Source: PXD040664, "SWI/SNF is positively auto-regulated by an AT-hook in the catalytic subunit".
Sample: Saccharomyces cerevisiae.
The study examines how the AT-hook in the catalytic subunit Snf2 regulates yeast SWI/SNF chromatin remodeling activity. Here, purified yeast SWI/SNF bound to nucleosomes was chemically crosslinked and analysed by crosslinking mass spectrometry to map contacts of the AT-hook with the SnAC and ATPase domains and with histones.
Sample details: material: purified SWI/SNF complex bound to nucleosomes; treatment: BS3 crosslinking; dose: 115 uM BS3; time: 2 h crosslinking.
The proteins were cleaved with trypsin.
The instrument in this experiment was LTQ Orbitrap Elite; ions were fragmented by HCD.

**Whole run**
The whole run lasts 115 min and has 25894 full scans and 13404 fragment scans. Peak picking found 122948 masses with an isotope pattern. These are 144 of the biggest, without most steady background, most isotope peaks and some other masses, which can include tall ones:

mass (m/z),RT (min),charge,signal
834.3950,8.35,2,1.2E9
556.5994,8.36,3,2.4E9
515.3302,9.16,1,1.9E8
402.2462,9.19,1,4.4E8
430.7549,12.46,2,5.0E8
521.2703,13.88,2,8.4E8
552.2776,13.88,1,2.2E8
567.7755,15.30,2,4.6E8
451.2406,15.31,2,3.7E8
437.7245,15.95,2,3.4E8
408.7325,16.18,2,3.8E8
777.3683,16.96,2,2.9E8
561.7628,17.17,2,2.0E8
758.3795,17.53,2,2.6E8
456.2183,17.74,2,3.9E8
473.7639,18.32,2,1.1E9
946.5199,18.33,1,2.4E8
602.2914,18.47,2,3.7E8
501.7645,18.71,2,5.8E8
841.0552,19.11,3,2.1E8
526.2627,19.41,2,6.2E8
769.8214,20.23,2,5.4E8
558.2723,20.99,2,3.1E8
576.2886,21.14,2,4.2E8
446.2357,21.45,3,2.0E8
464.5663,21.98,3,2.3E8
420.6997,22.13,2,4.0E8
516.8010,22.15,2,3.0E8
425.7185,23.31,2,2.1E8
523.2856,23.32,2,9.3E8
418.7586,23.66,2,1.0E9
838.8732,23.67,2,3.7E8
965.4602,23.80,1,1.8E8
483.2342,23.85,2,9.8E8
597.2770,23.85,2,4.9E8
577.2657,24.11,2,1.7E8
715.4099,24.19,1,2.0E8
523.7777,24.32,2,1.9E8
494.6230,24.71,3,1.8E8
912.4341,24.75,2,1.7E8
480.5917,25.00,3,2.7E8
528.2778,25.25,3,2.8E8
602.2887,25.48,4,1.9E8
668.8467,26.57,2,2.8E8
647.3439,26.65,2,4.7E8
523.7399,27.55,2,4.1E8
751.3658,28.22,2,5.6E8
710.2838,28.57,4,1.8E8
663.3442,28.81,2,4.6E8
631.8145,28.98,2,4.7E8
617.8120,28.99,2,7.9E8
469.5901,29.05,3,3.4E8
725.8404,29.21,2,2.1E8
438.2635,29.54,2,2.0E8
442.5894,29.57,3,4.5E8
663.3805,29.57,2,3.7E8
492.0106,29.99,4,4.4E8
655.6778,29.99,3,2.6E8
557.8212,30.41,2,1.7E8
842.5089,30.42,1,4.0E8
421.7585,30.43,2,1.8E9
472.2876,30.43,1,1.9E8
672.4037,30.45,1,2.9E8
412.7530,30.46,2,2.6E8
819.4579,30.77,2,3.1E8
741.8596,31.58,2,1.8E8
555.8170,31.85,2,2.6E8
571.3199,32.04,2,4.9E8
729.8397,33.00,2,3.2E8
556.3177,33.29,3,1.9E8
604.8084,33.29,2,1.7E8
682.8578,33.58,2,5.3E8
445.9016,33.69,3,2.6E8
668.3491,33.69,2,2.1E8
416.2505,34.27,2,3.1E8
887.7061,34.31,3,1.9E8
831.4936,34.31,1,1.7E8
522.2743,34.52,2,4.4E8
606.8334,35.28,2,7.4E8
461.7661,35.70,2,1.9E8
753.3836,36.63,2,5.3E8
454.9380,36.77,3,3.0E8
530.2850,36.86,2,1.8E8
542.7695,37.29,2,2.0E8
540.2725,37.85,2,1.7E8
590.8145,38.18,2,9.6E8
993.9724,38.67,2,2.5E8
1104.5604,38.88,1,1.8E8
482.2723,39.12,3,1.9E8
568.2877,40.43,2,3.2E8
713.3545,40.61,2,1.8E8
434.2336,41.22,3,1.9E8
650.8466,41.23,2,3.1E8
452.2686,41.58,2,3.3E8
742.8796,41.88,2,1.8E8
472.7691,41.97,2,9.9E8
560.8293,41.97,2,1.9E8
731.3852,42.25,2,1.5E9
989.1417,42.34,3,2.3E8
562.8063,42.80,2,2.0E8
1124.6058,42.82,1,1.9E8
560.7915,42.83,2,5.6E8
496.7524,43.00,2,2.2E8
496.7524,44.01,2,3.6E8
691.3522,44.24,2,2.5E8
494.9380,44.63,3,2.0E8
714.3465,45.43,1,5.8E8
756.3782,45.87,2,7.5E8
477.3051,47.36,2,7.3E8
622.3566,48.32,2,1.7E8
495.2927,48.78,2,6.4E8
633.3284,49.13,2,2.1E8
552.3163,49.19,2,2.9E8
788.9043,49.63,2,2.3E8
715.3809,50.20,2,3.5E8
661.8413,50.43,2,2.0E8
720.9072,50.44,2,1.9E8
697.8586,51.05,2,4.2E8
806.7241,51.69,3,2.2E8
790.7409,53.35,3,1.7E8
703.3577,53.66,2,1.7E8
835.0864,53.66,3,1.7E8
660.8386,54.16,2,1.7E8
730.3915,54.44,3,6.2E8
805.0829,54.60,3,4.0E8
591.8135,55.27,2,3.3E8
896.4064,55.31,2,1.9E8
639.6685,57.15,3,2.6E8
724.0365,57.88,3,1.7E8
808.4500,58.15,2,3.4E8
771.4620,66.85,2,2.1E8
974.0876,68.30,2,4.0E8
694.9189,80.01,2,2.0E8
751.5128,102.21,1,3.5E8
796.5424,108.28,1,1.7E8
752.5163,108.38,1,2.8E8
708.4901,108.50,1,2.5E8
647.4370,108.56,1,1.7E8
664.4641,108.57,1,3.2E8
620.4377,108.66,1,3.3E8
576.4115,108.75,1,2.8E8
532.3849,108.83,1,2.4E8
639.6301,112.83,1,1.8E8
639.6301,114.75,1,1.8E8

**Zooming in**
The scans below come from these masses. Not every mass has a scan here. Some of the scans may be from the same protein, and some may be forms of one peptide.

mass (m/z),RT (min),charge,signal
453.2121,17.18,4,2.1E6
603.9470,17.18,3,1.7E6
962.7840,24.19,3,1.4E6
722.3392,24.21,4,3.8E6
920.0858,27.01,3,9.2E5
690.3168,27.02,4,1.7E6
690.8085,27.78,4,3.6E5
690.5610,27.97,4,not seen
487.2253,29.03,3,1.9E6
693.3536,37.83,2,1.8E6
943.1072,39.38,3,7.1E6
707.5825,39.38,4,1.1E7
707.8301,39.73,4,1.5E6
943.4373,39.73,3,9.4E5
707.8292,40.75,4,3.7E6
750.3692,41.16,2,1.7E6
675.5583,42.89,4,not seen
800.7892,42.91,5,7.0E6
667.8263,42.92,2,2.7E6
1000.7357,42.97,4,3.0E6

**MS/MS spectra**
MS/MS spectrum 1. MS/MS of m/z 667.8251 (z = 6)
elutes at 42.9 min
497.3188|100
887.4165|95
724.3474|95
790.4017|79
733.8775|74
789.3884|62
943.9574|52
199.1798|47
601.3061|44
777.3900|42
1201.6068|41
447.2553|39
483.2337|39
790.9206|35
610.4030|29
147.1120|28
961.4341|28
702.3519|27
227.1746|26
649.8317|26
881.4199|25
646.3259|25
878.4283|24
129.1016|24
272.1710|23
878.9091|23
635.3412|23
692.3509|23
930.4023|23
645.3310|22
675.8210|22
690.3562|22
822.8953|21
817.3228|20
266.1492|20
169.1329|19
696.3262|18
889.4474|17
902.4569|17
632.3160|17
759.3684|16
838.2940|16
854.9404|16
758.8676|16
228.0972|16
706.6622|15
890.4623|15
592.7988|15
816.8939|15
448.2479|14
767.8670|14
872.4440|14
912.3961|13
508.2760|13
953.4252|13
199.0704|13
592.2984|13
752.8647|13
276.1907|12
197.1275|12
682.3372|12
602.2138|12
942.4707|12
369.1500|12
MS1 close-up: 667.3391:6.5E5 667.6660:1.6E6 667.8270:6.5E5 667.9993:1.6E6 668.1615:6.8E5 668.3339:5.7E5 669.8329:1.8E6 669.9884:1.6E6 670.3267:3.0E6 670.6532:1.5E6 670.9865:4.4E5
Ranking:
* KVKLEGSENSEPPALESSPVTGDNSPSEDFM[+15.9949]DIPKPR via the M+2 peak, 0.85
Source protein: Transcription regulatory protein SNF2 (SNF2, P22082)
Peak identities: y4 = 497.32 | y12++ = 724.35 | b14++ = 733.88 | b11++ = 601.31 | b11 = 1201.61 | y12+++ = 483.23 | y5 = 610.40 | y17++ = 961.43 | b12++ = 649.83 | y2 = 272.17 | y12-CH4SO++ = 692.35 | y11++ = 675.82 | int. PPA = 266.15 | b17-H2O++ = 889.45 | b16++ = 854.94 | y19+++ = 706.66 | b11-NH3++ = 592.80 | y13++ = 767.87 | int. PPALE = 508.28 | b11-H2O++ = 592.30

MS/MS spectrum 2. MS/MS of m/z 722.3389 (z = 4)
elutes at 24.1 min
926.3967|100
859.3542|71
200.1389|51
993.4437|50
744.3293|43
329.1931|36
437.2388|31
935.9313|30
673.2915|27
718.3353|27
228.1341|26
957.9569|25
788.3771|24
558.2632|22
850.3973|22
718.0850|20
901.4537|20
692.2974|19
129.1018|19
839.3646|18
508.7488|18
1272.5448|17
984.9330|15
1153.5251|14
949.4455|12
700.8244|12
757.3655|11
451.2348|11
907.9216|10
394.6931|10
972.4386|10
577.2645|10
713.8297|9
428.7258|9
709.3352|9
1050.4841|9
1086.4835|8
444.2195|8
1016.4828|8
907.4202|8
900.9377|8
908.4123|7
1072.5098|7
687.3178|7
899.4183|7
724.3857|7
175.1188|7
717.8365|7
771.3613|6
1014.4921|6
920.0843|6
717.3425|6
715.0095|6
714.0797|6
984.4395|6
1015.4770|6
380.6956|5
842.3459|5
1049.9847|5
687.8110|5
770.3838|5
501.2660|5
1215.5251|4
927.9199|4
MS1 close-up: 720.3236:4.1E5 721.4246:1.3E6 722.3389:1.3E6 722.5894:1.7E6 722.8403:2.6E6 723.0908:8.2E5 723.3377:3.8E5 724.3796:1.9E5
Ranking:
* KEDKSEAIDGNGEIKGENIDADNDGPR, 0.99
Source protein: Transcription regulatory protein SNF2 (SNF2, P22082)
Peak identities: y8 = 859.35 | int. NI-CO = 200.14 | y19++ = 993.44 | y7 = 744.33 | y3 = 329.19 | y18++ = 935.93 | y6 = 673.29 | precursor-NH3++++ isotope = 718.34 | int. NI = 228.13 | b18++ = 957.96 | b7 = 788.38 | y5 = 558.26 | y16++ = 850.40 | precursor-NH3++++ = 718.09 | b9++ = 508.75 | y12 = 1272.54 | y19-NH3++ = 984.93 | b18-NH3++ = 949.45 | y13++ = 700.82 | y14++ = 757.37 | b8++ = 451.23 | y17++ isotope = 907.92 | b7++ = 394.69 | y9 = 972.44 | y20++ isotope = 1050.48 | y10 = 1086.48 | y4 = 444.22 | b9 = 1016.48 | y17++ = 907.42 | b17++ = 900.94 | b13++ = 687.32 | y1 = 175.12 | precursor-H2O++++ = 717.84 | b19++ = 1014.49 | y26+++ = 920.08 | b6 = 717.34 | b20+++ = 715.01 | y19-H2O++ = 984.44 | y20++ = 1049.98 | b4 = 501.27 | y11 = 1215.53

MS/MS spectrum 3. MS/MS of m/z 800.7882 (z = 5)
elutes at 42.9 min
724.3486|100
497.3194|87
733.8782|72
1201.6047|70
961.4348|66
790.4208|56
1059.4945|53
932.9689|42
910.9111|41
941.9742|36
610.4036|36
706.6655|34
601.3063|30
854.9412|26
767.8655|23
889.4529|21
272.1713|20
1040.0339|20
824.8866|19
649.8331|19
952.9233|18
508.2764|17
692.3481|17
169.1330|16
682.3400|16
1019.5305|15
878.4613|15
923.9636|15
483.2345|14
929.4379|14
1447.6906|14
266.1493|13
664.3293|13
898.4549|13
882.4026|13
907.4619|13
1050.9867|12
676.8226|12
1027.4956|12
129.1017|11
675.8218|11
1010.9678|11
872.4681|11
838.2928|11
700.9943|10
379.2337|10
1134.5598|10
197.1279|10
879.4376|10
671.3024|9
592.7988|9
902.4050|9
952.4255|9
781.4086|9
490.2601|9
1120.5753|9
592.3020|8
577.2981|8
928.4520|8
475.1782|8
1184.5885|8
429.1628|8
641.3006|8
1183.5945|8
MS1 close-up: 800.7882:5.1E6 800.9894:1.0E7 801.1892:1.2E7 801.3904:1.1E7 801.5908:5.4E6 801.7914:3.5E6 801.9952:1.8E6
Ranking:
* KVKLEGSENSEPPALESSPVTGDNSPSEDFM[+15.9949]DIPKPR, 0.99
Source protein: Transcription regulatory protein SNF2 (SNF2, P22082)
Peak identities: y12++ = 724.35 | y4 = 497.32 | b14++ = 733.88 | b11 = 1201.60 | y17++ = 961.43 | b15++ = 790.42 | y19++ = 1059.49 | b18-H2O++ = 932.97 | y16++ = 910.91 | b18++ = 941.97 | y5 = 610.40 | y19+++ = 706.67 | b11++ = 601.31 | b16++ = 854.94 | y13++ = 767.87 | b17-H2O++ = 889.45 | y2 = 272.17 | b20++ = 1040.03 | y14++ = 824.89 | b12++ = 649.83 | y17-NH3++ = 952.92 | int. PPALE = 508.28 | y12-CH4SO++ = 692.35 | int. PV-CO = 169.13 | y8 = 1019.53 | y12+++ = 483.23 | y17-CH4SO++ = 929.44 | y12 = 1447.69 | int. PPA = 266.15 | b17++ = 898.45 | y15++ = 882.40 | y19-NH3++ = 1050.99 | y19-CH4SO++ = 1027.50 | y11++ = 675.82 | y18++ = 1010.97 | y7 = 872.47 | int. PPAL = 379.23 | y9 = 1134.56 | int. PV = 197.13 | b11-NH3++ = 592.80 | y16-NH3++ = 902.41 | y17-H2O++ = 952.43 | b15-H2O++ = 781.41 | b11-H2O++ = 592.30 | b11-NH3 = 1184.59 | int. PSED = 429.16 | b11-H2O = 1183.59

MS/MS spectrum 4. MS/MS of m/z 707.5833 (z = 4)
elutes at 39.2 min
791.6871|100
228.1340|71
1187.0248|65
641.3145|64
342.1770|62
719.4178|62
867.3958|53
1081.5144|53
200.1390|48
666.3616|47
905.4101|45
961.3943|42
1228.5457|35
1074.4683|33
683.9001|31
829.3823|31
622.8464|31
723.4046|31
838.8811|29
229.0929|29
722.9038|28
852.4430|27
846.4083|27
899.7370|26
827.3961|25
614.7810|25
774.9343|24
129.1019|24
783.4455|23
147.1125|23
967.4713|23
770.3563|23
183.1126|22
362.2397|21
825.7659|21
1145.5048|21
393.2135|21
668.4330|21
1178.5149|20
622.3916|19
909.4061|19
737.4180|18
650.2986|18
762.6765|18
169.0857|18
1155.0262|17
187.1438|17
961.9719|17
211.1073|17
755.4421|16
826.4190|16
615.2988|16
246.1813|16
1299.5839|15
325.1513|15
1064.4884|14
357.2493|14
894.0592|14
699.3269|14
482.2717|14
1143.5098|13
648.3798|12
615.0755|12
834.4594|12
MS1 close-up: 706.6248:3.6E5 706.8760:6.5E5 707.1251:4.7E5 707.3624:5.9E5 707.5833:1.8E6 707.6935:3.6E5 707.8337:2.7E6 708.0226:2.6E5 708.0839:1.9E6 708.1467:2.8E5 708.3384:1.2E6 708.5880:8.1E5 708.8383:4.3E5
Ranking:
* INNISAEDRADTDLAM[+15.9949]NDDDFLSKK, 0.99
Source protein: Transcription regulatory protein SNF2 (SNF2, P22082)
Peak identities: y21+++ = 791.69 | b2 = 228.13 | y21++ = 1187.02 | b3 = 342.18 | y23+++ = 867.40 | y9 = 1081.51 | a2 = 200.14 | y24+++ = 905.41 | y10 = 1228.55 | y22+++ = 829.38 | int. NN = 229.09 | y7 = 852.44 | y10++ = 614.78 | y1-H2O = 129.10 | y1 = 147.11 | y8 = 967.47 | y3 = 362.24 | y21-NH3++ = 1178.51 | y5 = 622.39 | y6 = 737.42 | y11++ = 650.30 | y20+++ = 762.68 | y21-CH4SO++ = 1155.03 | b2-NH3 = 211.11 | y11 = 1299.58 | b3-NH3 = 325.15 | y9-NH3 = 1064.49 | y20++ = 1143.51

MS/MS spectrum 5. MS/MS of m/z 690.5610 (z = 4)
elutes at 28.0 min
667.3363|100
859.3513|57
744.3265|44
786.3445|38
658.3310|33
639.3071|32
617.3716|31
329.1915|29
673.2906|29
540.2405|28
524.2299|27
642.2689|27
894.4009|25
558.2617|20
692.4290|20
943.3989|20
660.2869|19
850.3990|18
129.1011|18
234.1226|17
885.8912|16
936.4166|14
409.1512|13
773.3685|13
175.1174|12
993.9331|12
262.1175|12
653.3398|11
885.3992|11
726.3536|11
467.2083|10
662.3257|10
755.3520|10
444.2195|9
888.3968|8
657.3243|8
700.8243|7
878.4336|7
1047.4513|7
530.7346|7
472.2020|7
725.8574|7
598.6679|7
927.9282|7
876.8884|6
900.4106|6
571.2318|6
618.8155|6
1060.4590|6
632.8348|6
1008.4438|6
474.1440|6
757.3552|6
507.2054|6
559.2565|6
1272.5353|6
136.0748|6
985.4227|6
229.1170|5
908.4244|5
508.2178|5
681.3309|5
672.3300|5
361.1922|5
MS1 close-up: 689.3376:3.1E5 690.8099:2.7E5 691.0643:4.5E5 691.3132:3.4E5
Compared with scan 2, this peptide measures about 127.11 Da lighter. Shared peaks include scan 2's y5, y6, y7, y8, y12, y13++, y14++ and y16++. Shifted by that mass, divided by the ion's charge: scan 2's b18++ to 894.40 (b17++ here).
Ranking:
* EDKSEAIDGN[+0.9840]GEIKGENIDADNDGPR, 0.95
Source protein: Transcription regulatory protein SNF2 (SNF2, P22082)
Peak identities: y8 = 859.35 | y7 = 744.33 | y3 = 329.19 | y6 = 673.29 | b6-H2O = 642.27 | b17++ = 894.40 | y5 = 558.26 | b6 = 660.29 | y16++ = 850.40 | b17-NH3++ = 885.89 | y18++ = 936.42 | b7 = 773.37 | y1 = 175.12 | y19++ = 993.93 | b17-H2O++ = 885.40 | b7-H2O = 755.35 | y4 = 444.22 | b8 = 888.40 | y13++ = 700.82 | b10++ = 530.73 | int. ENID = 472.20 | b5-H2O = 571.23 | b10 = 1060.46 | b19++ = 1008.44 | y14++ = 757.36 | y12 = 1272.54 | y19-NH3++ = 985.42 | int. ID = 229.12

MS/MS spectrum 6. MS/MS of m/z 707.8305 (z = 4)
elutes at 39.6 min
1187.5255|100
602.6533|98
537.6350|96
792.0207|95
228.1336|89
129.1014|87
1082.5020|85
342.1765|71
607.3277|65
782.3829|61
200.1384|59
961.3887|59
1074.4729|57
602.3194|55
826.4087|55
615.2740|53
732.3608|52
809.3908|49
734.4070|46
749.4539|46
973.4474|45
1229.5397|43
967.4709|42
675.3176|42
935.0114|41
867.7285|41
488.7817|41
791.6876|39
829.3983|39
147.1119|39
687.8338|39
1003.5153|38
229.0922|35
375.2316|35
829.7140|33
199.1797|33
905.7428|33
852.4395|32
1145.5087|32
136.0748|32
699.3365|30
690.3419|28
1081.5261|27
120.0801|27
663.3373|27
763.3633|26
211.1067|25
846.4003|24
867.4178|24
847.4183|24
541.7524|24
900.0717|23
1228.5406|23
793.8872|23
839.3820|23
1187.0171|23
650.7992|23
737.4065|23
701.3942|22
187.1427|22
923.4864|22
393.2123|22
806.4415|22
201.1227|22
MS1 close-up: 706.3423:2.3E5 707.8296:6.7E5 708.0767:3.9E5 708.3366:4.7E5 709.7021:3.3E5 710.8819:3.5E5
Compared with scan 4, this peptide measures about 0.99 Da heavier. Recurring here: that scan's b2, b3, y1, y6, y7 and y8. Shifted by that mass, divided by the ion's charge: scan 4's y9 to 1082.50, y10 to 1229.54, y10++ to 615.27, y21++ to 1187.53, y21+++ to 792.02.
Ranking:
* INNISAEDRADTDLAM[+15.9949]N[+0.9840]DDDFLSKK, 0.90
Source protein: Transcription regulatory protein SNF2 (SNF2, P22082)
Peak identities: y21++ = 1187.53 | y21+++ = 792.02 | b2 = 228.13 | y1-H2O = 129.10 | y9 = 1082.50 | b3 = 342.18 | a2 = 200.14 | y10++ = 615.27 | y10 = 1229.54 | y8 = 967.47 | y23+++ = 867.73 | y1 = 147.11 | y22+++ = 829.71 | y24+++ = 905.74 | y7 = 852.44 | Imm-F = 120.08 | b2-NH3 = 211.11 | y9++ = 541.75 | b8-H2O = 839.38 | b12++ = 650.80 | y6 = 737.41

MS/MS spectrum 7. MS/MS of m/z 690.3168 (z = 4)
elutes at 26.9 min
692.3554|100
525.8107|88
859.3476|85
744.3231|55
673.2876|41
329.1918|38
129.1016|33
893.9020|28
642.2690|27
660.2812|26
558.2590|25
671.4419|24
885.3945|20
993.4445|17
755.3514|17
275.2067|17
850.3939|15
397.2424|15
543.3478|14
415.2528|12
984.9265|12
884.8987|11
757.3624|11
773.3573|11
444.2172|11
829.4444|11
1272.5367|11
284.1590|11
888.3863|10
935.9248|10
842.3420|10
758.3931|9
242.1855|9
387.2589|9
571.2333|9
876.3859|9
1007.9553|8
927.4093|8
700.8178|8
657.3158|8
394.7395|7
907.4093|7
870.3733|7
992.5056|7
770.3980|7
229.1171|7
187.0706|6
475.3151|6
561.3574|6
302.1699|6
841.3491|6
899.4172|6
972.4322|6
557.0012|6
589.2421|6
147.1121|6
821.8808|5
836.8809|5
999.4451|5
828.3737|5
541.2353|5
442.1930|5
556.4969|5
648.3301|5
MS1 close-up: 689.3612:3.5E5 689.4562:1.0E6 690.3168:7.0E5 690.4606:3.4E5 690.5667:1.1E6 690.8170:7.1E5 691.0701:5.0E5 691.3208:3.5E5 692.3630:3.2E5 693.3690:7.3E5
Relative to scan 5, the neutral mass is about 0.98 Da lighter. The peaks in common include scan 5's y5, y6, y7, y8, y12, y13++, y14++ and y16++. Shifted by that mass, divided by the ion's charge: that scan's b17++ to 893.90, b19++ to 1007.96, y18++ to 935.92, y19++ to 993.44.
Ranking:
* EDKSEAIDGNGEIKGENIDADNDGPR, 0.99
Source protein: Transcription regulatory protein SNF2 (SNF2, P22082)
Peak identities: y8 = 859.35 | y7 = 744.32 | y6 = 673.29 | y3 = 329.19 | b17++ = 893.90 | b6-H2O = 642.27 | b6 = 660.28 | y5 = 558.26 | b17-NH3++ = 885.39 | y19++ = 993.44 | b7-H2O = 755.35 | y16++ = 850.39 | y19-NH3++ = 984.93 | b17-H2O++ = 884.90 | y14++ = 757.36 | b7 = 773.36 | y4 = 444.22 | y12 = 1272.54 | b8 = 888.39 | y18++ = 935.92 | int. IK = 242.19 | b5-H2O = 571.23 | b19++ = 1007.96 | y13++ = 700.82 | y17++ = 907.41 | b8-H2O = 870.37 | int. ID = 229.12 | int. GE = 187.07 | y9 = 972.43 | b5 = 589.24 | y15++ = 821.88 | b16++ = 836.88 | b19-NH3++ = 999.45 | b16-NH3++ = 828.37 | y5-NH3 = 541.24 | b4-H2O = 442.19

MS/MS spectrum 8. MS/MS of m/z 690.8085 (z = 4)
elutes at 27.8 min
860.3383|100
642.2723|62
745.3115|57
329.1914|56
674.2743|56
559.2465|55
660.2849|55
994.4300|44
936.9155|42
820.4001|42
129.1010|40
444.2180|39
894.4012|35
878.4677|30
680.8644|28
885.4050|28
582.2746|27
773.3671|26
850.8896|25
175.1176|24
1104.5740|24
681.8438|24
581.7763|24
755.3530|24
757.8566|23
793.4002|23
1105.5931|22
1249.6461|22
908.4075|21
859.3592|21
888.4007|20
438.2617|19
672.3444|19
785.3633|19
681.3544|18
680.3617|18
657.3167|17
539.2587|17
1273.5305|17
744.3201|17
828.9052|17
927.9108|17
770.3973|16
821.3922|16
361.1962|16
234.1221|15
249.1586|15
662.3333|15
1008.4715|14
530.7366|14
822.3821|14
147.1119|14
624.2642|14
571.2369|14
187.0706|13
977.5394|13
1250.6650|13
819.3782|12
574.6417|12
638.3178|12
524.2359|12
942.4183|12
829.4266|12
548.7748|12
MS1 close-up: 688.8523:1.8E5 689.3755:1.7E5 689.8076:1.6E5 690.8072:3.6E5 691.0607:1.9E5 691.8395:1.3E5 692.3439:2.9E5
Against scan 5, the neutral mass is about 0.99 Da heavier. Shared peaks include that scan's b6, b7, b8, b17++, y1, y3 and y4. Moved by the same mass: that scan's y5 to 559.25, y6 to 674.27, y7 to 745.31, y8 to 860.34, y12 to 1273.53.
Ranking:
* EDKSEAIDGN[+0.9840]GEIKGENIDADN[+0.9840]DGPR, 0.98
Source protein: Transcription regulatory protein SNF2 (SNF2, P22082)
Peak identities: y8 = 860.34 | b6-H2O = 642.27 | y7 = 745.31 | y3 = 329.19 | y6 = 674.27 | y5 = 559.25 | b6 = 660.28 | y19++ = 994.43 | y18++ = 936.92 | y4 = 444.22 | b17++ = 894.40 | b17-H2O++ = 885.41 | b7 = 773.37 | y16++ = 850.89 | y1 = 175.12 | b7-H2O = 755.35 | y14++ = 757.86 | y17++ = 908.41 | b8 = 888.40 | y12 = 1273.53 | y18-H2O++ = 927.91 | y15++ = 822.38 | b5-H2O = 571.24 | int. GE = 187.07

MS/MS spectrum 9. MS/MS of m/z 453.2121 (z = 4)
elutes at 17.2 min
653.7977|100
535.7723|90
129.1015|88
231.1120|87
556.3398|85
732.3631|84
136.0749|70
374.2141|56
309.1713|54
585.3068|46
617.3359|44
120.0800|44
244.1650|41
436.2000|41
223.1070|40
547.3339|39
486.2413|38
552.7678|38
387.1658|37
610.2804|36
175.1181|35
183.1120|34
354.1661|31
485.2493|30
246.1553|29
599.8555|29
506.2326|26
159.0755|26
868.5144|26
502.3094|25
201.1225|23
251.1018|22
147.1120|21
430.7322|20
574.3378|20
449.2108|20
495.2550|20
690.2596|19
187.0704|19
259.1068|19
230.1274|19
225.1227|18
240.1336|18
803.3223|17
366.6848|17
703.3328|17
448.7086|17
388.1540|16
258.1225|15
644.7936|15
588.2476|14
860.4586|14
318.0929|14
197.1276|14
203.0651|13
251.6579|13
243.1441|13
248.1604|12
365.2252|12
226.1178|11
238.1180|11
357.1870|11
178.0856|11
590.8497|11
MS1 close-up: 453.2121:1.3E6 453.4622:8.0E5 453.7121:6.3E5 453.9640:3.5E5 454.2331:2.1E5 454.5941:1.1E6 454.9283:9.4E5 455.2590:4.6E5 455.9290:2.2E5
Ranking:
* QFEVSDDEKN[+0.9840]DKQAR, 0.99
Source protein: Transcription regulatory protein SNF2 (SNF2, P22082)
Peak identities: y11++ = 653.80 | y6 = 732.36 | y3 = 374.21 | y5++ = 309.17 | y5 = 617.34 | Imm-F = 120.08 | y11+++ = 436.20 | y9++ = 552.77 | b3-H2O = 387.17 | y10++ = 610.28 | y1 = 175.12 | y2 = 246.16 | y4 = 502.31 | y7++ = 430.73 | y8++ = 495.26 | b2-NH3 = 259.11 | b7-H2O = 803.32 | y6++ = 366.68 | y12++ = 703.33 | precursor-H2O++++ = 448.71 | b3-NH3 = 388.15 | b2-H2O = 258.12 | y11-H2O++ = 644.79 | b10-H2O++ = 588.25 | y7 = 860.46 | int. SDD = 318.09 | int. SD = 203.07 | y4++ = 251.66 | y4-NH3++ = 243.14 | y3-NH3 = 357.19

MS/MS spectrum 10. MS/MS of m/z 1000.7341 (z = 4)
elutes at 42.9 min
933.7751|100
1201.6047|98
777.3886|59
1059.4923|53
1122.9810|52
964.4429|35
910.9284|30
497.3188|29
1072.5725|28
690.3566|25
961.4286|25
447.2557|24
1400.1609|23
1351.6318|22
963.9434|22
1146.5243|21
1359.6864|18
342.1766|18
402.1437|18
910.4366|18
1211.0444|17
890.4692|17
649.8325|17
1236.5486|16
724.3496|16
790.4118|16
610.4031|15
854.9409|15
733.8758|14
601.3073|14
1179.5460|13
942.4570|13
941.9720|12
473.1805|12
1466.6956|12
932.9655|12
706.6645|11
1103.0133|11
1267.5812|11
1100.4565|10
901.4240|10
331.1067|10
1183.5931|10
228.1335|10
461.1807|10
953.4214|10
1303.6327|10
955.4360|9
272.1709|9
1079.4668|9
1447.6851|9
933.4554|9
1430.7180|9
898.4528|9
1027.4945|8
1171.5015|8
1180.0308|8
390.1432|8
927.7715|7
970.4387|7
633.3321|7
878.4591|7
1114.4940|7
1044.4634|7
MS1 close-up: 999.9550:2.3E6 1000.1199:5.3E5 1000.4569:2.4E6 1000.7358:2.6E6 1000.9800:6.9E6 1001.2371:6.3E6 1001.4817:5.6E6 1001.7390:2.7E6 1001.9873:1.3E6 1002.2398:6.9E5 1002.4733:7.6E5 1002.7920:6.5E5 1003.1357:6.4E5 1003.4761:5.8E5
The same neutral mass as scan 3, in a different charge state and at about the same time. Shared peaks include scan 3's y2, y4, y5, y12, y12++, y17++, y19++ and y19+++.
Ranking:
* KVKLEGSENSEPPALESSPVTGDNSPSEDFM[+15.9949]DIPKPR, 0.90
Source protein: Transcription regulatory protein SNF2 (SNF2, P22082)
Peak identities: y26+++ = 933.78 | b11 = 1201.60 | y19++ = 1059.49 | y4 = 497.32 | y17++ = 961.43 | y26++ = 1400.16 | y25++ = 1351.63 | y21++ = 1146.52 | y22++ = 1211.04 | b12++ = 649.83 | y12++ = 724.35 | b15++ = 790.41 | y5 = 610.40 | b16++ = 854.94 | b14++ = 733.88 | b11++ = 601.31 | b18++ = 941.97 | b18-H2O++ = 932.97 | y19+++ = 706.66 | y20++ = 1103.01 | y23++ = 1267.58 | y25+++ = 901.42 | b11-H2O = 1183.59 | y2 = 272.17 | y12 = 1447.69 | b18-NH3++ = 933.46 | b17++ = 898.45 | y19-CH4SO++ = 1027.49

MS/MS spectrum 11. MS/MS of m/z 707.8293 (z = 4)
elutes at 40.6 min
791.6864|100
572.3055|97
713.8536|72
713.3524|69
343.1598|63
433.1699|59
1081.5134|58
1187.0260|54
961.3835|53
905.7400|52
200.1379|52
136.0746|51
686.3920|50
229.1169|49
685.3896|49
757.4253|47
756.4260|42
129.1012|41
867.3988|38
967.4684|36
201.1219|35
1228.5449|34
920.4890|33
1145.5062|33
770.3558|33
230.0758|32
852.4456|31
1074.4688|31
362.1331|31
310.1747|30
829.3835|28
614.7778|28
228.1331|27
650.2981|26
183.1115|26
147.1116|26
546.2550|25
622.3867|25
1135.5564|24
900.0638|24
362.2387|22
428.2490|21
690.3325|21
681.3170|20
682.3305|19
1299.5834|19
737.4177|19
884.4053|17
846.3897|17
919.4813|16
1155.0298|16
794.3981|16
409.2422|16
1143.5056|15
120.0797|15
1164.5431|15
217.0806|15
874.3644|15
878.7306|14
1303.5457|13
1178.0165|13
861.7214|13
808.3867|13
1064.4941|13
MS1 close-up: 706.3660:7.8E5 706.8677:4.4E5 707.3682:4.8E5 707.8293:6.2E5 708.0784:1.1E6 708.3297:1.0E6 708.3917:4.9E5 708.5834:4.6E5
The same precursor as scan 6. A modification may sit on another residue here, which would move the fragments between the two sites. The peaks in common include that scan's y1, y6, y7, y8 and y24+++.
Ranking:
* IN[+0.9840]NISAEDRADTDLAM[+15.9949]NDDDFLSKK, 0.80
* INN[+0.9840]ISAEDRADTDLAM[+15.9949]NDDDFLSKK, 0.15
The doubt is over which residue is modified.
Source protein: Transcription regulatory protein SNF2 (SNF2, P22082)
Peak identities for the leading candidate: y21+++ = 791.69 | b3 = 343.16 | y9 = 1081.51 | y21++ = 1187.03 | y24+++ = 905.74 | b2 = 229.12 | y1-H2O = 129.10 | y23+++ = 867.40 | y8 = 967.47 | a2 = 201.12 | y10 = 1228.54 | y7 = 852.45 | y22+++ = 829.38 | y10++ = 614.78 | y11++ = 650.30 | y1 = 147.11 | y5 = 622.39 | y3 = 362.24 | y11 = 1299.58 | y6 = 737.42 | y21-CH4SO++ = 1155.03 | y20++ = 1143.51 | Imm-F = 120.08 | y10-CH4SO = 1164.54 | y21-H2O++ = 1178.02 | y9-NH3 = 1064.49

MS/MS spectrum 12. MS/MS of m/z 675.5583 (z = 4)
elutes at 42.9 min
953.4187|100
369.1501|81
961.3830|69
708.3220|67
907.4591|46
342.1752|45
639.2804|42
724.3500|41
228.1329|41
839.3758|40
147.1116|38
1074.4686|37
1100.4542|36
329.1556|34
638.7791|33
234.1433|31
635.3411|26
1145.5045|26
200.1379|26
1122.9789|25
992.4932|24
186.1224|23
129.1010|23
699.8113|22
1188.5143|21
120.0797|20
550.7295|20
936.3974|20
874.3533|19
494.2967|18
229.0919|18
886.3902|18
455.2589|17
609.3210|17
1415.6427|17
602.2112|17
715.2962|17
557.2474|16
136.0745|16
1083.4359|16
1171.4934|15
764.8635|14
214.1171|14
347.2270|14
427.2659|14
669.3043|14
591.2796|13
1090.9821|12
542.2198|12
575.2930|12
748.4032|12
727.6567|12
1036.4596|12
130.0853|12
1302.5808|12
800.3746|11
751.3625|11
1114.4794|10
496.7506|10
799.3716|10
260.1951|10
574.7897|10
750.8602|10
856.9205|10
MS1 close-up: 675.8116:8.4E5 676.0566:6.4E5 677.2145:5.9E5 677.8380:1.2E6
Against scan 4, this peptide measures about 128.10 Da lighter. The peaks in common include scan 4's b2, b3 and y1. Moved by the same mass: scan 4's y3 to 234.14 (y2 here), y5 to 494.30 (y4 here), y6 to 609.32 (y5 here), y7 to 724.35 (y6 here), y8 to 839.38 (y7 here).
Ranking:
* INNISAEDRADTDLAM[+15.9949]NDDDFLSK, 0.99
Source protein: Transcription regulatory protein SNF2 (SNF2, P22082)
Peak identities: y8 = 953.42 | b13++ = 708.32 | b3 = 342.18 | y6 = 724.35 | b2 = 228.13 | y7 = 839.38 | y1 = 147.11 | y9 = 1100.45 | y2 = 234.14 | a2 = 200.14 | y20++ = 1122.98 | y1-H2O = 129.10 | b13-NH3++ = 699.81 | Imm-F = 120.08 | y9++ = 550.73 | y8-NH3 = 936.40 | y4 = 494.30 | int. NN = 229.09 | b4 = 455.26 | y5 = 609.32 | b13 = 1415.64 | y9-NH3 = 1083.44 | y10 = 1171.49 | b14++ = 764.86 | y3 = 347.23 | a4 = 427.27 | b11-H2O++ = 591.28 | y20-CH4SO++ = 1090.98 | y9-NH3++ = 542.22 | y9-CH4SO = 1036.46 | y1-NH3 = 130.09 | b15++ = 800.37 | y20-NH3++ = 1114.48

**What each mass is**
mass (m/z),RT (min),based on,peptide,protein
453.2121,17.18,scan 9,QFEVSDDEKN[+0.9840]DKQAR,SNF2
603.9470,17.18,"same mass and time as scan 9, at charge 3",QFEVSDDEKN[+0.9840]DKQAR,SNF2
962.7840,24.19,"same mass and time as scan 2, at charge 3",KEDKSEAIDGNGEIKGENIDADNDGPR,SNF2
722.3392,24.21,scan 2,KEDKSEAIDGNGEIKGENIDADNDGPR,SNF2
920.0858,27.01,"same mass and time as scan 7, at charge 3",EDKSEAIDGNGEIKGENIDADNDGPR,SNF2
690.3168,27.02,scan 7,EDKSEAIDGNGEIKGENIDADNDGPR,SNF2
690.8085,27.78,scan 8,EDKSEAIDGN[+0.9840]GEIKGENIDADN[+0.9840]DGPR,SNF2
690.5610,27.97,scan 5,EDKSEAIDGN[+0.9840]GEIKGENIDADNDGPR,SNF2
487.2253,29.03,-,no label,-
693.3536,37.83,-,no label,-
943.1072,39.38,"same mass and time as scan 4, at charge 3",INNISAEDRADTDLAM[+15.9949]NDDDFLSKK,SNF2
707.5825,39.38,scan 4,INNISAEDRADTDLAM[+15.9949]NDDDFLSKK,SNF2
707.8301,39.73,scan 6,INNISAEDRADTDLAM[+15.9949]N[+0.9840]DDDFLSKK,SNF2
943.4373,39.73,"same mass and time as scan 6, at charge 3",INNISAEDRADTDLAM[+15.9949]N[+0.9840]DDDFLSKK,SNF2
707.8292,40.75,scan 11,IN[+0.9840]NISAEDRADTDLAM[+15.9949]NDDDFLSKK (site uncertain),SNF2
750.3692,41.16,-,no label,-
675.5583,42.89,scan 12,INNISAEDRADTDLAM[+15.9949]NDDDFLSK,SNF2
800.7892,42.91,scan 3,KVKLEGSENSEPPALESSPVTGDNSPSEDFM[+15.9949]DIPKPR,SNF2
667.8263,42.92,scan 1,KVKLEGSENSEPPALESSPVTGDNSPSEDFM[+15.9949]DIPKPR via the M+2 peak,SNF2
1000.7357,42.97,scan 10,KVKLEGSENSEPPALESSPVTGDNSPSEDFM[+15.9949]DIPKPR,SNF2

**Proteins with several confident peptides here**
- Scans 1, 2, 3, 4, 5, 6, 7, 8, 9, 10, 11 and 12: 6 peptides of Transcription regulatory protein SNF2 (SNF2, P22082). These scans cover residues 1371-1385, 1391-1442 and 1454-1490 of its 1703 residues.